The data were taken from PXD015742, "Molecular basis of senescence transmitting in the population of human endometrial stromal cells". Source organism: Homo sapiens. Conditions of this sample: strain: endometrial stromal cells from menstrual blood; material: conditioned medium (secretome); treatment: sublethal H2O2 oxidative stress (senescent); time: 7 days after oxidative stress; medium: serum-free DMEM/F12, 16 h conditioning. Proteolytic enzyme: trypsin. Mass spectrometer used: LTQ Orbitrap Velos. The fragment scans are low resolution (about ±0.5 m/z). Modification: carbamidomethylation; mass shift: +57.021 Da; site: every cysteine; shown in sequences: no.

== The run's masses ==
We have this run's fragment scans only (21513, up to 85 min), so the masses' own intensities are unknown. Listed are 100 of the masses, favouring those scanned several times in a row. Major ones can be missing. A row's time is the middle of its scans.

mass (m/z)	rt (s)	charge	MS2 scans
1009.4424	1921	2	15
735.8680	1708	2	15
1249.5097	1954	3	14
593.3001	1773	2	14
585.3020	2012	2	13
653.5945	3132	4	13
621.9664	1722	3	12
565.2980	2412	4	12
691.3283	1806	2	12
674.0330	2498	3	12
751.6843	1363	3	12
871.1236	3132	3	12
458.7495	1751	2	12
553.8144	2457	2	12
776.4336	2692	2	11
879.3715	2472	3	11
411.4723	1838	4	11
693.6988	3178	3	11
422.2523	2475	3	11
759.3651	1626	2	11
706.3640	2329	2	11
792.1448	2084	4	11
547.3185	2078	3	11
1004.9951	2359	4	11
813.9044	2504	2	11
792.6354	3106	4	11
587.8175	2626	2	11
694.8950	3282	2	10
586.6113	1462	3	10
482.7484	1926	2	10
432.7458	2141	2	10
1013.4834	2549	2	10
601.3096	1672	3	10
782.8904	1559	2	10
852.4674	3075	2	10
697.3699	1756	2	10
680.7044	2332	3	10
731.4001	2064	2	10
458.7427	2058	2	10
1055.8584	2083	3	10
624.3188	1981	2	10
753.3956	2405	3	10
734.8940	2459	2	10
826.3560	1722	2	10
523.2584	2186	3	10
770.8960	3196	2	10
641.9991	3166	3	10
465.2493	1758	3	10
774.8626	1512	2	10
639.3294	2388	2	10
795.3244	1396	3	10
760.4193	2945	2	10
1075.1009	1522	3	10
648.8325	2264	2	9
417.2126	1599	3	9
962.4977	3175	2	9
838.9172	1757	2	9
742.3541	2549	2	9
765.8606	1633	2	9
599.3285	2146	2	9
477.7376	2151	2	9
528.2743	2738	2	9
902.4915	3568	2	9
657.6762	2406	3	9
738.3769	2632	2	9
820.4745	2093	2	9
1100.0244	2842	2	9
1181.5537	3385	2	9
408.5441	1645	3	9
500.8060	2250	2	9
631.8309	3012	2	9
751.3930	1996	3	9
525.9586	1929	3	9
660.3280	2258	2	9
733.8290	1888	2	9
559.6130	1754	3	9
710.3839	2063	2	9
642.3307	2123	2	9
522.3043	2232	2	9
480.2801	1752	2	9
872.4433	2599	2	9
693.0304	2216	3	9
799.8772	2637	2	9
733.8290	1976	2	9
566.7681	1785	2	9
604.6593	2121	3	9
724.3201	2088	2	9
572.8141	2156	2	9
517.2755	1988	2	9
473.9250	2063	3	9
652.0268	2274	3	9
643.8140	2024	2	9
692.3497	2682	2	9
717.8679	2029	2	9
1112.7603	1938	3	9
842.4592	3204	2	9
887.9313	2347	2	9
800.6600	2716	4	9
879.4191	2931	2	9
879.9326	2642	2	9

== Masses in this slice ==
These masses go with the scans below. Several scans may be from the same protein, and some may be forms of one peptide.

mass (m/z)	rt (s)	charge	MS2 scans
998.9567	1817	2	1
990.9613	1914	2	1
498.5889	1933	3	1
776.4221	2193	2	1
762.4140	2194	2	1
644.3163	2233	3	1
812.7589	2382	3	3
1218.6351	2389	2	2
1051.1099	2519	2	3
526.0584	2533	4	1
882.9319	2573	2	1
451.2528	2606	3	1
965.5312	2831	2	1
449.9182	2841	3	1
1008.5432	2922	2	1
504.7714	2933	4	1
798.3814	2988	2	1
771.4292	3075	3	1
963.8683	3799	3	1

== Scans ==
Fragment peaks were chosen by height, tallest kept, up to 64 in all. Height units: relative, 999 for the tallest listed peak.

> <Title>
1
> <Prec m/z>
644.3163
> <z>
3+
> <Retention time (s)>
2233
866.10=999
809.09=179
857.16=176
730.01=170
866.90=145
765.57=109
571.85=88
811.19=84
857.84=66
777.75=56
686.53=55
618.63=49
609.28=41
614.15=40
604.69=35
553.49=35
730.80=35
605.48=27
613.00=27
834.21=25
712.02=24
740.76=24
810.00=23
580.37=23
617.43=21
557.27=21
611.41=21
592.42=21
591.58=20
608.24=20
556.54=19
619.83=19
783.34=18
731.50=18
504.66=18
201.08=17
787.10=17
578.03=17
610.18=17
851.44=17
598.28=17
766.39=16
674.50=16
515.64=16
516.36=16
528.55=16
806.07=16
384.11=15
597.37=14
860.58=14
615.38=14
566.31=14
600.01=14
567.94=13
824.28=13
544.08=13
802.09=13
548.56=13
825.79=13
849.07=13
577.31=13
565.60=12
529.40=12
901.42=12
Fragment ions:
ion	m/z
y4	557.27
y14-H2O+++	571.85
y11++	730.01
y12++	765.57
y13++	809.09
y14-H2O++	857.16
y14++	866.10
Putative IDs:
#1 SLNSASYLYEVM(ox)ERPR (99%)
Protein: Chondroitin sulfate proteoglycan 4 (CSPG4, Q6UVK1)

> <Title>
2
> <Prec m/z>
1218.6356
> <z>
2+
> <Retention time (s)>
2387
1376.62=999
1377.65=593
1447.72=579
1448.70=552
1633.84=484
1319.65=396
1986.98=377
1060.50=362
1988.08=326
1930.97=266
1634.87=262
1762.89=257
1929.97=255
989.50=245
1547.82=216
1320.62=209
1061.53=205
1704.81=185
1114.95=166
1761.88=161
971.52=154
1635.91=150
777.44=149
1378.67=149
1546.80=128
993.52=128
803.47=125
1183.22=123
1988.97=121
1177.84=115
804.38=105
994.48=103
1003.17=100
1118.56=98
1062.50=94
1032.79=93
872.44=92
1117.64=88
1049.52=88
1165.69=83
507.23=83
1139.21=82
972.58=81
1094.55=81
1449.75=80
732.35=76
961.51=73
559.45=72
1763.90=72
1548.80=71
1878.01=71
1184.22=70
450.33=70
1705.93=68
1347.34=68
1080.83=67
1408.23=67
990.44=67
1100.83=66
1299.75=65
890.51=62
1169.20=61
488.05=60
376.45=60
Fragment ions:
ion	m/z
b4	450.33
b5	507.23
b8	732.35
y7	777.44
b9	803.47
b10-H2O	872.44
b10	890.51
a11	961.51
b11-H2O	971.52
b11-H2O 13C	972.58
b11	989.50
b11 13C	990.44
y9	993.52
y9 13C	994.48
b12	1060.50
b12 13C	1061.53
y10	1094.55
b13	1117.64
y24++	1183.22
y12	1319.65
y12 13C	1320.62
y13	1376.62
y13 13C	1377.65
y14	1447.72
y14 13C	1448.70
y15	1546.80
y16	1633.84
y16 13C	1634.87
y17	1704.81
y17 13C	1705.93
y18	1761.88
b20	1878.01
y20	1929.97
y20 13C	1930.97
y21	1986.98
y21 13C	1988.08
Putative IDs:
#1 AHLQGPAGASVAGPQTSEAFAITVR (99%)
Protein: Chondroitin sulfate proteoglycan 4 (CSPG4, Q6UVK1)

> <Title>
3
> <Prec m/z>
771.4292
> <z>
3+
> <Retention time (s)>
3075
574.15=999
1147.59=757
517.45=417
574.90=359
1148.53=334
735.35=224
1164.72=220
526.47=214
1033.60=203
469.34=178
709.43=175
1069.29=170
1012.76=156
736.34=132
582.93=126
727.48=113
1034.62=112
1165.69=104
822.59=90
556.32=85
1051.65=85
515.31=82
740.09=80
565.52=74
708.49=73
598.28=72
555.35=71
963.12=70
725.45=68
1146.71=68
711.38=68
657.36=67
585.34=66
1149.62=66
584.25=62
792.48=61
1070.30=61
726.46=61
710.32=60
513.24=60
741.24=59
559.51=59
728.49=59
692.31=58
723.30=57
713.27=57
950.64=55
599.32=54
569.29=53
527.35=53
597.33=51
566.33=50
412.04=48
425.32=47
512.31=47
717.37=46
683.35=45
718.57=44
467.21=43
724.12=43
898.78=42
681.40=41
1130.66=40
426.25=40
Fragment ions:
ion	m/z
y4	515.31
b10-H2O++	517.45
b10++	526.47
b11-H2O++ or y9++	574.15
b11++	582.93
b7	709.43
b7 13C	710.32
y6	792.48
b8	822.59
b9	950.64
b18++	1012.76
b10-H2O or y8-NH3	1033.60
b10	1051.65
b19++	1069.29
b11-H2O	1146.71
y9	1147.59
y9 13C	1148.53
b11	1164.72
b11 13C	1165.69
Putative IDs:
#1 VPATLQVLQTLPEENYQVLR via the M+1 peak (90%)
Protein: Rho GTPase-activating protein 1 (ARHGAP1, Q07960)

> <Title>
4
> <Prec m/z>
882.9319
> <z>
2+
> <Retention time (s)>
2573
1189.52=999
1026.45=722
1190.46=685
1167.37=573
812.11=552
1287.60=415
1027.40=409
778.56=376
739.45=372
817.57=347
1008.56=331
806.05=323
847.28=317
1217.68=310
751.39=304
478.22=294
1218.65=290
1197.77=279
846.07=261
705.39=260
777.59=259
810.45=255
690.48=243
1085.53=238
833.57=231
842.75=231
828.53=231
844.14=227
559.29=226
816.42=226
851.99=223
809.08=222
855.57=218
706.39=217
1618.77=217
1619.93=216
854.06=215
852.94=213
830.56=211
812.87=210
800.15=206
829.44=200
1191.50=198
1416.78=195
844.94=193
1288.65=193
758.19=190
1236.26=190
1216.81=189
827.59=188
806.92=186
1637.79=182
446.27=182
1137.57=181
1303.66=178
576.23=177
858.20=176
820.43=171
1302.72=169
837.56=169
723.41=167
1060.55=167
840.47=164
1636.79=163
Fragment ions:
ion	m/z
b4-NH3	446.27
b5-NH3	559.29
b5	576.23
b6	739.45
y7	751.39
y9	1026.45
y9 13C	1027.40
b9	1085.53
y10	1189.52
y10 13C	1190.46
y11	1302.72
b11	1303.66
y12	1416.78
b14	1618.77
b14 13C	1619.93
y14	1636.79
y14 13C	1637.79
Putative IDs:
#1 KGYNIYFQAMSSVEK (99%)
Protein: Receptor-type tyrosine-protein phosphatase kappa (PTPRK, Q15262)

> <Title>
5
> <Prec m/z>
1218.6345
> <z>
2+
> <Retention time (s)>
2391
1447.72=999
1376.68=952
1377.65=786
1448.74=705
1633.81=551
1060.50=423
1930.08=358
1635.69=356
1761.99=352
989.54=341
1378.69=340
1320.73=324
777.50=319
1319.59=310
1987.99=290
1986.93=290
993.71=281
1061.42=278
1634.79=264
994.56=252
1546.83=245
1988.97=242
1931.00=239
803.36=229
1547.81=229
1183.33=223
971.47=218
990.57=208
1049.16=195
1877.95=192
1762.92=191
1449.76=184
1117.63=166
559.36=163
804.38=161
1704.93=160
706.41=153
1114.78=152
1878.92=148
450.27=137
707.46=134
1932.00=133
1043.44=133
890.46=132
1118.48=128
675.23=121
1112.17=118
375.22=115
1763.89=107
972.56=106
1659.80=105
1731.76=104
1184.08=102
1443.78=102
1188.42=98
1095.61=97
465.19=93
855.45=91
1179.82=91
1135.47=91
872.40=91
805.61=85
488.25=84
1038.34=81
Same precursor as scan 2 and at about the same time. The peaks in common include scan 2's y14, y15, y16, y17, y18, y20, y21 and y24++.
Fragment ions:
ion	m/z
y3	375.22
b4	450.27
y4	488.25
y5	559.36
b7	675.23
y6	706.41
y7	777.50
b9	803.36
b10-H2O	872.40
b10	890.46
b11-H2O	971.47
b11	989.54
b11 13C	990.57
b12-NH3	1043.44
y22-H2O++	1049.16
b12	1060.50
b12 13C	1061.42
y23++	1114.78
b13	1117.63
b13 13C	1118.48
y24++	1183.33
y12	1319.59
y13	1376.68
y13 13C	1377.65
b16	1443.78
y14	1447.72
y14 13C	1448.74
y15	1546.83
y15 13C	1547.81
y16	1633.81
y16 13C	1634.79
b18	1659.80
y17	1704.93
y18	1761.99
y18 13C	1762.92
b20	1877.95
b20 13C	1878.92
y20	1930.08
y21	1986.93
y21 13C	1987.99
Putative IDs:
#1 AHLQGPAGASVAGPQTSEAFAITVR (99%)
Protein: Chondroitin sulfate proteoglycan 4 (CSPG4, Q6UVK1)

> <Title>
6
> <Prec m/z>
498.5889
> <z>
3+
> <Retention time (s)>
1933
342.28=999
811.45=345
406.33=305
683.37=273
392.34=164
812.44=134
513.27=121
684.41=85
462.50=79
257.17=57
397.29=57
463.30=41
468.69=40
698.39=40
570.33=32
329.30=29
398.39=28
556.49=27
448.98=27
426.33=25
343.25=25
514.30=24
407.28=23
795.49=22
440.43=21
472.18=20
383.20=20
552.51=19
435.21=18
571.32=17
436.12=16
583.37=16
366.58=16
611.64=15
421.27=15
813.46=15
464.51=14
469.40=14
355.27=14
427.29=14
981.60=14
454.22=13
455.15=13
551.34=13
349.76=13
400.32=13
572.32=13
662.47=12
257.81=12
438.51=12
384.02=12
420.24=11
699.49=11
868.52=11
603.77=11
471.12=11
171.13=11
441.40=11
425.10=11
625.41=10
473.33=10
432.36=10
Fragment ions:
ion	m/z
a3	257.17
y6++ or y3-NH3	406.33
y7-H2O++	426.33
y8++	513.27
b8	795.49
Putative IDs:
#1 AVNPSRGIFEEM(ox)K (55%)
Protein: Disintegrin and metalloproteinase domain-containing protein 23 (ADAM23, O75077), if the peptide is right

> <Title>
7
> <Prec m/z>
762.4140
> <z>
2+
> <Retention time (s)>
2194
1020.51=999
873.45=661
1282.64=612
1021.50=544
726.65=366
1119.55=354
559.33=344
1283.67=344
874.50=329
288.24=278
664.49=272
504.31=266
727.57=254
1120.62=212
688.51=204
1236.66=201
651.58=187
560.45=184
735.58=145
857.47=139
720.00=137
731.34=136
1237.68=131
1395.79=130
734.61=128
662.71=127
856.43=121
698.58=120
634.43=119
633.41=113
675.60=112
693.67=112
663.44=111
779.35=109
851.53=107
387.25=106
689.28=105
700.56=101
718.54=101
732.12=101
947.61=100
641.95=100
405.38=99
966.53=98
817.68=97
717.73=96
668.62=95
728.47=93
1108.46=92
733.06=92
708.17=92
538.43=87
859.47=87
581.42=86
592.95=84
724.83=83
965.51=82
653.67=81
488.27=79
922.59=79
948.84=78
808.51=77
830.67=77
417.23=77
Fragment ions:
ion	m/z
y2	288.24
b3-H2O	387.25
b3	405.38
y3	417.23
y4	488.27
b4	504.31
y5	559.33
b5-H2O	633.41
b5-NH3	634.43
y11++	641.95
y6	688.51
y12++	698.58
b6	779.35
a7	808.51
y8-NH3	856.43
y8	873.45
y8 13C	874.50
b8-H2O	947.61
b8	965.51
y9	1020.51
y9 13C	1021.50
y10	1119.55
y10 13C	1120.62
b11	1236.66
b11 13C	1237.68
y11	1282.64
y11 13C	1283.67
y12	1395.79
Putative IDs:
#1 KIYVFQGEAAEIR (99%)
Protein: Chondroitin sulfate proteoglycan 4 (CSPG4, Q6UVK1)

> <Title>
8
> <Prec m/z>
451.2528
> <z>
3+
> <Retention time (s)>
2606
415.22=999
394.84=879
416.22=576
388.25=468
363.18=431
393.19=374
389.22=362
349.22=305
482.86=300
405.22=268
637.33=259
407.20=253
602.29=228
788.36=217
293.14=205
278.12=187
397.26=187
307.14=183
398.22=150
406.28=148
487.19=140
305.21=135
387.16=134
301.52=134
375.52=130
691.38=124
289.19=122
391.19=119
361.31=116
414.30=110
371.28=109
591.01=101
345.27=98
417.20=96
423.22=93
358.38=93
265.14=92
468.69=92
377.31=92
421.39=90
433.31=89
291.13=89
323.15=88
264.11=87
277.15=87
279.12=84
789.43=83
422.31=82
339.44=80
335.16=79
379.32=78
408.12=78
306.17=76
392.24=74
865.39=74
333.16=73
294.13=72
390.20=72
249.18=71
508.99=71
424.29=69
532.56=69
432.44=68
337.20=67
Fragment ions:
ion	m/z
y2	289.19
y5++	301.52
y6++	358.38
y3	388.25
b3-H2O	405.22
y7++	415.22
b3	423.22
b7++	433.31
b8++	482.86
y4	487.19
b9++	532.56
y5	602.29
b5	637.33
b7	865.39
Putative IDs:
#1 KM(ox)FTLLDVVNR (99%)
Protein: Chondroitin sulfate proteoglycan 4 (CSPG4, Q6UVK1)

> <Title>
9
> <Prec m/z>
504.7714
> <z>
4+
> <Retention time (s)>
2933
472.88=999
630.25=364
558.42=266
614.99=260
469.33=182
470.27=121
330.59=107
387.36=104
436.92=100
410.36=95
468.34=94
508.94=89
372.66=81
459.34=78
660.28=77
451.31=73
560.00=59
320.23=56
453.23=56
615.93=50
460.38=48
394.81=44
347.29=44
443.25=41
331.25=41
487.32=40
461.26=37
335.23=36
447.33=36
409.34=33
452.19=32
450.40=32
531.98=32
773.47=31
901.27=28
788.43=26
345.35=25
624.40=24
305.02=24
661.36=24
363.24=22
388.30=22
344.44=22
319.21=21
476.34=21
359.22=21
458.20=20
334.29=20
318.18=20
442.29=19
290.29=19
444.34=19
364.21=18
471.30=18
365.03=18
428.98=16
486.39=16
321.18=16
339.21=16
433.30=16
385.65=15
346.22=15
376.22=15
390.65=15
Fragment ions:
ion	m/z
y5++ or b7++	330.59
y9+++	372.66
y3	409.34
y10+++	410.36
a6	469.33
y8++	508.94
y9++	558.42
y10++ or b12++	614.99
y16+++	630.25
b7	660.28
b7 13C	661.36
Putative IDs:
#1 GAPISAYQIVVEELHPHR (99%)
Protein: Receptor-type tyrosine-protein phosphatase kappa (PTPRK, Q15262)

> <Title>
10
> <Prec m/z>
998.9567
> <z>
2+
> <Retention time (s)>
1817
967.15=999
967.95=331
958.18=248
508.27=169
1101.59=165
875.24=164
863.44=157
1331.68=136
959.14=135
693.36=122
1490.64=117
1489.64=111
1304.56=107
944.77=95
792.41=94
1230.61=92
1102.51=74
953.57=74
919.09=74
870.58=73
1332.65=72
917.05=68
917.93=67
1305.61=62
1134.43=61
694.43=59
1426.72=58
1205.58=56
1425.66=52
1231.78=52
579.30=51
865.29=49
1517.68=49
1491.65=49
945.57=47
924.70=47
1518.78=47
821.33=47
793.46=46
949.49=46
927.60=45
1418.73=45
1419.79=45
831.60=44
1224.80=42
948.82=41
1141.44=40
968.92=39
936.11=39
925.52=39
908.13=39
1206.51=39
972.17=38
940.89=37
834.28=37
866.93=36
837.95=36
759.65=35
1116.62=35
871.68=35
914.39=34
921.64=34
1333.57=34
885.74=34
Fragment ions:
ion	m/z
y4	508.27
y5	579.30
y6	693.36
y6 13C	694.43
y7	792.41
y7 13C	793.46
y8	863.44
y16++	875.24
y10	1101.59
y10 13C	1102.51
b10	1134.43
b11	1205.58
b11 13C	1206.51
y11	1230.61
y11 13C	1231.78
b12	1304.56
b12 13C	1305.61
y12	1331.68
y12 13C	1332.65
b13	1418.73
b13 13C	1419.79
b14	1489.64
b14 13C	1490.64
y13	1517.68
y13 13C	1518.78
Putative IDs:
#1 M(ox)TSGSWTETHAVNAPTYK (99%)
Protein: Receptor-type tyrosine-protein phosphatase kappa (PTPRK, Q15262)

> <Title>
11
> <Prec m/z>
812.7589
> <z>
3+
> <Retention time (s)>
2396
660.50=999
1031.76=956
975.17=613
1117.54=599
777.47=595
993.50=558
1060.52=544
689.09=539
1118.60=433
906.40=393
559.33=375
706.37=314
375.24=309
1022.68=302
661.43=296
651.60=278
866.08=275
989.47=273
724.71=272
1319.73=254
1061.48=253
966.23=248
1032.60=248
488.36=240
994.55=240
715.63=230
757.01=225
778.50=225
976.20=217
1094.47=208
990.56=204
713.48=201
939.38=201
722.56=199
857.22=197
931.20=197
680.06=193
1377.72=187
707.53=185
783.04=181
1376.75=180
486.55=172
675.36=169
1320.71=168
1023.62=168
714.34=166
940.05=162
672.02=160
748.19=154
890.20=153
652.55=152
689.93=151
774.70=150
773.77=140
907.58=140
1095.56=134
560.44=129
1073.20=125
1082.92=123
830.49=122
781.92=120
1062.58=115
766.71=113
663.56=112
The same neutral mass as scan 5, in a different charge state and at about the same time. Shared peaks include scan 5's b13, y3, y4, y5, y6, y7, y12 and y13.
Fragment ions:
ion	m/z
y3	375.24
y4	488.36
y5	559.33
y5 13C	560.44
y12++	660.50
b15++	672.02
b7	675.36
y13++	689.09
y6	706.37
y6 13C	707.53
b16-H2O++	713.48
b16++	722.56
b17-H2O++	757.01
y15++	773.77
y7	777.47
y7 13C	778.50
b18++	830.49
b19++	866.08
y8	906.40
y8 13C	907.58
b20++	939.38
b21++	975.17
b11	989.47
b11 13C	990.56
y9	993.50
y9 13C	994.55
b22-H2O++	1022.68
b22++	1031.76
b12	1060.52
b12 13C	1061.48
b23-H2O++	1073.20
y10	1094.47
y10 13C	1095.56
b13	1117.54
b13 13C	1118.60
y12	1319.73
y12 13C	1320.71
y13	1376.75
y13 13C	1377.72
Putative IDs:
#1 AHLQGPAGASVAGPQTSEAFAITVR (99%)
Protein: Chondroitin sulfate proteoglycan 4 (CSPG4, Q6UVK1)

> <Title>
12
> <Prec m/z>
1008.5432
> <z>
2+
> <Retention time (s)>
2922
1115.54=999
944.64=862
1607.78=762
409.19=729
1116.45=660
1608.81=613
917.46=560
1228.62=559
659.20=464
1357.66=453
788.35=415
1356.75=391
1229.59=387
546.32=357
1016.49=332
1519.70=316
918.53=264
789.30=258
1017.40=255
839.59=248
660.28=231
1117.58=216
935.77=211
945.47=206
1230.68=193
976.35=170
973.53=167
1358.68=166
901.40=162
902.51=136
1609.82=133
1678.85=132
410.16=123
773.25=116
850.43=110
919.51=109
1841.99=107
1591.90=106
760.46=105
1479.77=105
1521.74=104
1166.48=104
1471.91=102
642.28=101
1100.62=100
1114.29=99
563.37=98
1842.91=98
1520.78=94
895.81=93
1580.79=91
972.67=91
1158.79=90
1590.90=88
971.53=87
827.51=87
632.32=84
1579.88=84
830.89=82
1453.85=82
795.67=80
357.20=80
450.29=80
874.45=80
Fragment ions:
ion	m/z
y3	409.19
y3 13C	410.16
y4	546.32
a7	632.32
b7-H2O or y5-NH3	642.28
y5	659.20
b7	660.28
y12++ or a8	760.46
y6 or b8	788.35
y14++	839.59
b9	901.40
y7	917.46
y7 13C	918.53
y16++	944.64
y8	1016.49
y8 13C	1017.40
y9	1115.54
y9 13C	1116.45
y10	1228.62
y10 13C	1229.59
y11	1356.75
b13	1357.66
b13 13C	1358.68
y12	1519.70
y12 13C	1520.78
b15	1607.78
b15 13C	1608.81
b17	1841.99
b17 13C	1842.91
Putative IDs:
#1 GAPISAYQIVVEELHPHR (99%)
Protein: Receptor-type tyrosine-protein phosphatase kappa (PTPRK, Q15262)

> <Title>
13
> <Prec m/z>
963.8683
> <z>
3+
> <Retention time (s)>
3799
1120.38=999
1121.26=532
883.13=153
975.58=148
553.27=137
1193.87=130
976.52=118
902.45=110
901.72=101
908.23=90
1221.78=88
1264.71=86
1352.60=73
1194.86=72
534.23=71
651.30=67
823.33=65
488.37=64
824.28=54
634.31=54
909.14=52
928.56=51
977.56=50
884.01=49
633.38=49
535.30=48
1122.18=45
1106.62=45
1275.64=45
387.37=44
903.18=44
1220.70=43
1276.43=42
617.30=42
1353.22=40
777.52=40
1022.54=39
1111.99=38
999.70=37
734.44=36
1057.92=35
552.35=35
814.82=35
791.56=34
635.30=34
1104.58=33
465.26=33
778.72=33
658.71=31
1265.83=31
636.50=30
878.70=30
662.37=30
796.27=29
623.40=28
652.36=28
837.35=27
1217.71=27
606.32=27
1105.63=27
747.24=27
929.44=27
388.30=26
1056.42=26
Fragment ions:
ion	m/z
y10++	553.27
b6-H2O	633.38
b6	651.30
b6 13C	652.36
y24+++	883.13
y17++	908.23
y9	975.58
y9 13C	976.52
y10	1104.58
y10 13C	1105.63
y21++	1120.38
y22++	1193.87
y11	1217.71
Putative IDs:
#1 VSGPYFPTLLGLSLQVLEPPQHGALQK (90%)
Protein: Chondroitin sulfate proteoglycan 4 (CSPG4, Q6UVK1)

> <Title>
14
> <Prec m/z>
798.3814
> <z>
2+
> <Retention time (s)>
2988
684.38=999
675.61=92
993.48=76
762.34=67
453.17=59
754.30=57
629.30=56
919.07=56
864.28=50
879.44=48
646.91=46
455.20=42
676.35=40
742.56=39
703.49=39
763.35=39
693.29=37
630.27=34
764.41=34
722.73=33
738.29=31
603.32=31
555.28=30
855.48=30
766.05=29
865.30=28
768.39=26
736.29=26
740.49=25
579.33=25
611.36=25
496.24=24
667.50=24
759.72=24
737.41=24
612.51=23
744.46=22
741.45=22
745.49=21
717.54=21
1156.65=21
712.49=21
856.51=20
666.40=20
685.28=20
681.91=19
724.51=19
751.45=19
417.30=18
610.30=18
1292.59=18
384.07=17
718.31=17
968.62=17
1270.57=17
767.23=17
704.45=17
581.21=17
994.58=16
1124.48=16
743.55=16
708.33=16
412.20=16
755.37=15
Fragment ions:
ion	m/z
y5	579.33
b5	603.32
y11-H2O++	675.61
y6-NH3	676.35
y11++	684.38
y6	693.29
y7	879.44
y8	993.48
y8 13C	994.58
y9	1156.65
Putative IDs:
#1 DLPNYNWNSFGLR (99%)
Protein: Metastasis-suppressor KiSS-1 (KISS1, Q15726)

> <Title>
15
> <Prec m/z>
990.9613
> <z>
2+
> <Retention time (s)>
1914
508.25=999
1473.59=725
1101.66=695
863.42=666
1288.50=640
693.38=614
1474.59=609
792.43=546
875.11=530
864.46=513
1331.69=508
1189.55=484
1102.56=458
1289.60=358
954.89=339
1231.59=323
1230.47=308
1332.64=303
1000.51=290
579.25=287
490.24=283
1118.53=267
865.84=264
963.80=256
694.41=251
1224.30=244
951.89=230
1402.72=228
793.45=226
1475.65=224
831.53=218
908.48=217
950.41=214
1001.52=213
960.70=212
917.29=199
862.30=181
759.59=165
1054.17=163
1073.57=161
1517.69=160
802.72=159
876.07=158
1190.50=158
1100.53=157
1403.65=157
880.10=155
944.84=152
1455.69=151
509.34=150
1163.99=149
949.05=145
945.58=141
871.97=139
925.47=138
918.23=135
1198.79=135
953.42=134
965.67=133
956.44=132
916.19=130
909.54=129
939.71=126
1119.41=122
Relative to scan 10, the neutral mass is about 15.99 Da lighter. Shared peaks include scan 10's y6, y7, y8, y10, y11, y12, y13 and y16++. Moved by the same mass: scan 10's b10 to 1118.53, b11 to 1189.55, b12 to 1288.50, b13 to 1402.72, b14 to 1473.59.
Fragment ions:
ion	m/z
y4-H2O	490.24
y4	508.25
y4 13C	509.34
y5	579.25
y6	693.38
y6 13C	694.41
y13++	759.59
y7	792.43
y7 13C	793.45
y15++	831.53
b8-H2O	862.30
y8	863.42
y16++	875.11
y17++	925.47
a9	953.42
y9	1000.51
y9 13C	1001.52
b10-H2O	1100.53
y10	1101.66
y10 13C	1102.56
b10	1118.53
b10 13C	1119.41
b11	1189.55
b11 13C	1190.50
y11	1230.47
b12	1288.50
b12 13C	1289.60
y12	1331.69
y12 13C	1332.64
b13	1402.72
b13 13C	1403.65
b14-H2O	1455.69
b14	1473.59
b14 13C	1474.59
y13	1517.69
Putative IDs:
#1 MTSGSWTETHAVNAPTYK (99%)
Protein: Receptor-type tyrosine-protein phosphatase kappa (PTPRK, Q15262)

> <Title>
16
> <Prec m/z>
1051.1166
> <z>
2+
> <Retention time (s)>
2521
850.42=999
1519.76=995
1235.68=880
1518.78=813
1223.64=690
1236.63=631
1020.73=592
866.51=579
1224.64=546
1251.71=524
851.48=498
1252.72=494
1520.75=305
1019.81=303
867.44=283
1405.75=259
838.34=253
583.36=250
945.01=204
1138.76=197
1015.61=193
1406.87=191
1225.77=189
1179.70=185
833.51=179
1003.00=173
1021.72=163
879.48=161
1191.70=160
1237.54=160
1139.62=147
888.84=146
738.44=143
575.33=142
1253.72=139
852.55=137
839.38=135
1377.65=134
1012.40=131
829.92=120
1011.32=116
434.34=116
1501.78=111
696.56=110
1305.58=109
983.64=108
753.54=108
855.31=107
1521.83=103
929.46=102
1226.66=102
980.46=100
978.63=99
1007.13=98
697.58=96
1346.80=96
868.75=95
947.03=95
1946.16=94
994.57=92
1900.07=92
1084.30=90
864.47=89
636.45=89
Fragment ions:
ion	m/z
b5	583.36
y6	696.56
y7	753.54
y8-NH3	833.51
y8	850.42
y8 13C	851.48
b8	866.51
b8 13C	867.44
y18-H2O++	879.48
y19++	945.01
b10	980.46
y10	1020.73
y10 13C	1021.72
y13	1235.68
y13 13C	1236.63
b13	1251.71
b13 13C	1252.72
y14-H2O	1346.80
b15	1405.75
b15 13C	1406.87
y16-NH3	1501.78
y16	1518.78
Putative IDs:
#1 VLLTRPGEGGTGLPGPPLITR (99%)
Protein: Receptor-type tyrosine-protein phosphatase kappa (PTPRK, Q15262)

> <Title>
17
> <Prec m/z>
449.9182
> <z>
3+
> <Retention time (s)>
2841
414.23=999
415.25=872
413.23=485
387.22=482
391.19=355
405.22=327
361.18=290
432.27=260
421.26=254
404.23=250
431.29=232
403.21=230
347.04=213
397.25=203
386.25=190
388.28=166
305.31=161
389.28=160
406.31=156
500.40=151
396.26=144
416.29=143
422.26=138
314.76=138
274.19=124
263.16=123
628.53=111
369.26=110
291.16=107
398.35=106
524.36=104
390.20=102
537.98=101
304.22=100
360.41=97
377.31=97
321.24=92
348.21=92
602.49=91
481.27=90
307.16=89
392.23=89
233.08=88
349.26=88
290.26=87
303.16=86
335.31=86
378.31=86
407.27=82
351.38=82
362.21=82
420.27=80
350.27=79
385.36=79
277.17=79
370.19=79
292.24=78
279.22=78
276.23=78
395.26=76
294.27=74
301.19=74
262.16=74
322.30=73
Fragment ions:
ion	m/z
y2	274.19
b4	301.19
y3	387.22
b10++ or y8++	481.27
y4	500.40
y9++	524.36
b11++	537.98
y11++	602.49
y5	628.53
Putative IDs:
#1 GSGVSNFAQLIVR (99%)
Protein: Receptor-type tyrosine-protein phosphatase kappa (PTPRK, Q15262)

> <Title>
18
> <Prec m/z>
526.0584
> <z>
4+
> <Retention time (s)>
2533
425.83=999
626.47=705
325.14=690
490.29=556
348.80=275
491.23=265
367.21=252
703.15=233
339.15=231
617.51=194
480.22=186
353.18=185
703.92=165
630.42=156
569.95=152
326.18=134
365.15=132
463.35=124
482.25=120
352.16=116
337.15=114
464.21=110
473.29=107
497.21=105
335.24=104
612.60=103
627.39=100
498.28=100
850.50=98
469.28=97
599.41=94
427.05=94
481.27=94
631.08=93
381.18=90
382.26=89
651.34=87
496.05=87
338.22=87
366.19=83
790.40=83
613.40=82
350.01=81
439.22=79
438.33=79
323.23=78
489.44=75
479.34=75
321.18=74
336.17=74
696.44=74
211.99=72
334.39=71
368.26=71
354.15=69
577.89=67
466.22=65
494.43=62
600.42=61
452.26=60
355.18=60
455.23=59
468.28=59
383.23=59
Fragment ions:
ion	m/z
y6++	348.80
y8++	425.83
b12++	569.95
y5	599.41
b13-H2O++	617.51
b13++	626.47
y6	696.44
y8	850.50
Putative IDs:
#1 VLLTRPGEGGTGLPGPPLITR (90%)
Protein: Receptor-type tyrosine-protein phosphatase kappa (PTPRK, Q15262)

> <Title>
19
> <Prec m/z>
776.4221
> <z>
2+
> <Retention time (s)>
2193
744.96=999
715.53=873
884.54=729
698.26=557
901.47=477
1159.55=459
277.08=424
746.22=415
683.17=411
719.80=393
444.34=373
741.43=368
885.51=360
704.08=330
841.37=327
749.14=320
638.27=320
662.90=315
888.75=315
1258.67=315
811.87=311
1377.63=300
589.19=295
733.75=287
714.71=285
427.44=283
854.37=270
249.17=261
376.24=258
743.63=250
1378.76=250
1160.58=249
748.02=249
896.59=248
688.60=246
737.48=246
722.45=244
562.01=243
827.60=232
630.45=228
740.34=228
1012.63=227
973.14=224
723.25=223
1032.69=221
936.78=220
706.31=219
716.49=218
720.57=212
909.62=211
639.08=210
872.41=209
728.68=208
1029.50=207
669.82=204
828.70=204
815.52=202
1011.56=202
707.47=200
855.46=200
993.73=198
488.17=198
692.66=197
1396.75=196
Fragment ions:
ion	m/z
a2	249.17
b2	277.08
b3	376.24
y3	444.34
y11++	638.27
y6	715.53
y6 13C	716.49
y12++	719.80
y8	901.47
y9-H2O	1011.56
y9	1029.50
b12	1377.63
b12 13C	1378.76
Putative IDs:
#1 IYVFQGEAAEIRR (99%)
Protein: Chondroitin sulfate proteoglycan 4 (CSPG4, Q6UVK1)

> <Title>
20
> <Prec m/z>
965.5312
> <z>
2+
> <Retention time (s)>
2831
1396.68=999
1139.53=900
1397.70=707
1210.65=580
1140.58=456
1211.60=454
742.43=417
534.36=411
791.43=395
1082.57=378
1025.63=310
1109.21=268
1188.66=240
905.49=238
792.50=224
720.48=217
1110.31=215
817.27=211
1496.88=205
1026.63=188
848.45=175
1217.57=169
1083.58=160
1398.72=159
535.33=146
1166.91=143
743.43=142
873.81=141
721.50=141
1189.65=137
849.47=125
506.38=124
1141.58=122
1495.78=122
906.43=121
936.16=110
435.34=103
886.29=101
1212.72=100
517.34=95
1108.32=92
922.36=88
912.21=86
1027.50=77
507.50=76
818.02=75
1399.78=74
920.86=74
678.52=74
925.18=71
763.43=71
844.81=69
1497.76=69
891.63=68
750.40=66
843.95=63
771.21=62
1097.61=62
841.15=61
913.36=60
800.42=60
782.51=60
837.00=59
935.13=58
Fragment ions:
ion	m/z
b4	435.34
a5	506.38
y5	517.34
b5	534.36
b5 13C	535.33
b6	720.48
y7	742.43
y7 13C	743.43
a7	763.43
b7	791.43
b7 13C	792.50
y15++	817.27
b8	848.45
y16++	873.81
b9	905.49
b9 13C	906.43
y9	1025.63
y9 13C	1026.63
y10	1082.57
y10 13C	1083.58
y11	1139.53
y11 13C	1140.58
b11	1188.66
b11 13C	1189.65
y12	1210.65
y12 13C	1211.60
y13	1396.68
y13 13C	1397.70
y14	1495.78
Putative IDs:
#1 ALLHVWAGGPWPQGATLR (99%)
Protein: Chondroitin sulfate proteoglycan 4 (CSPG4, Q6UVK1)

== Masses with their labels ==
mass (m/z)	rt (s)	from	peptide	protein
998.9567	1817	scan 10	M(ox)TSGSWTETHAVNAPTYK	PTPRK
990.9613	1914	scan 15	MTSGSWTETHAVNAPTYK	PTPRK
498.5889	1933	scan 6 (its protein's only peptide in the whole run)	AVNPSRGIFEEM(ox)K (uncertain)	ADAM23, if the peptide is right (rests on one peptide)
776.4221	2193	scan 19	IYVFQGEAAEIRR	CSPG4
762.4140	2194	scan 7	KIYVFQGEAAEIR	CSPG4
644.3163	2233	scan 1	SLNSASYLYEVM(ox)ERPR	CSPG4
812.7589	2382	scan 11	AHLQGPAGASVAGPQTSEAFAITVR	CSPG4
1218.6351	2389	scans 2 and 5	AHLQGPAGASVAGPQTSEAFAITVR	CSPG4
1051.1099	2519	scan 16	VLLTRPGEGGTGLPGPPLITR	PTPRK
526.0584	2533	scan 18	VLLTRPGEGGTGLPGPPLITR	PTPRK
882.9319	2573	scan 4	KGYNIYFQAMSSVEK	PTPRK
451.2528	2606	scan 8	KM(ox)FTLLDVVNR	CSPG4
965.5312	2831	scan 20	ALLHVWAGGPWPQGATLR	CSPG4
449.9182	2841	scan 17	GSGVSNFAQLIVR	PTPRK
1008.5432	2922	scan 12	GAPISAYQIVVEELHPHR	PTPRK
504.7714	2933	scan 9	GAPISAYQIVVEELHPHR	PTPRK
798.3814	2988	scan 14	DLPNYNWNSFGLR	KISS1
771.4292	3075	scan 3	VPATLQVLQTLPEENYQVLR via the M+1 peak	ARHGAP1
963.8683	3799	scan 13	VSGPYFPTLLGLSLQVLEPPQHGALQK	CSPG4

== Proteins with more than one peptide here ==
- Scans 1, 2, 5, 7, 8, 11, 13, 19 and 20: 7 peptides of Chondroitin sulfate proteoglycan 4 (CSPG4, Q6UVK1). These scans cover residues 492-502, 926-941, 1246-1259, 1382-1408, 1802-1826 and 2045-2062 of its 2322 residues.
- Scans 4, 9, 10, 12, 15, 16, 17 and 18: 5 peptides of Receptor-type tyrosine-protein phosphatase kappa (PTPRK, Q15262). These scans cover residues 277-289, 332-349, 363-383, 624-641 and 705-719 of its 1439 residues.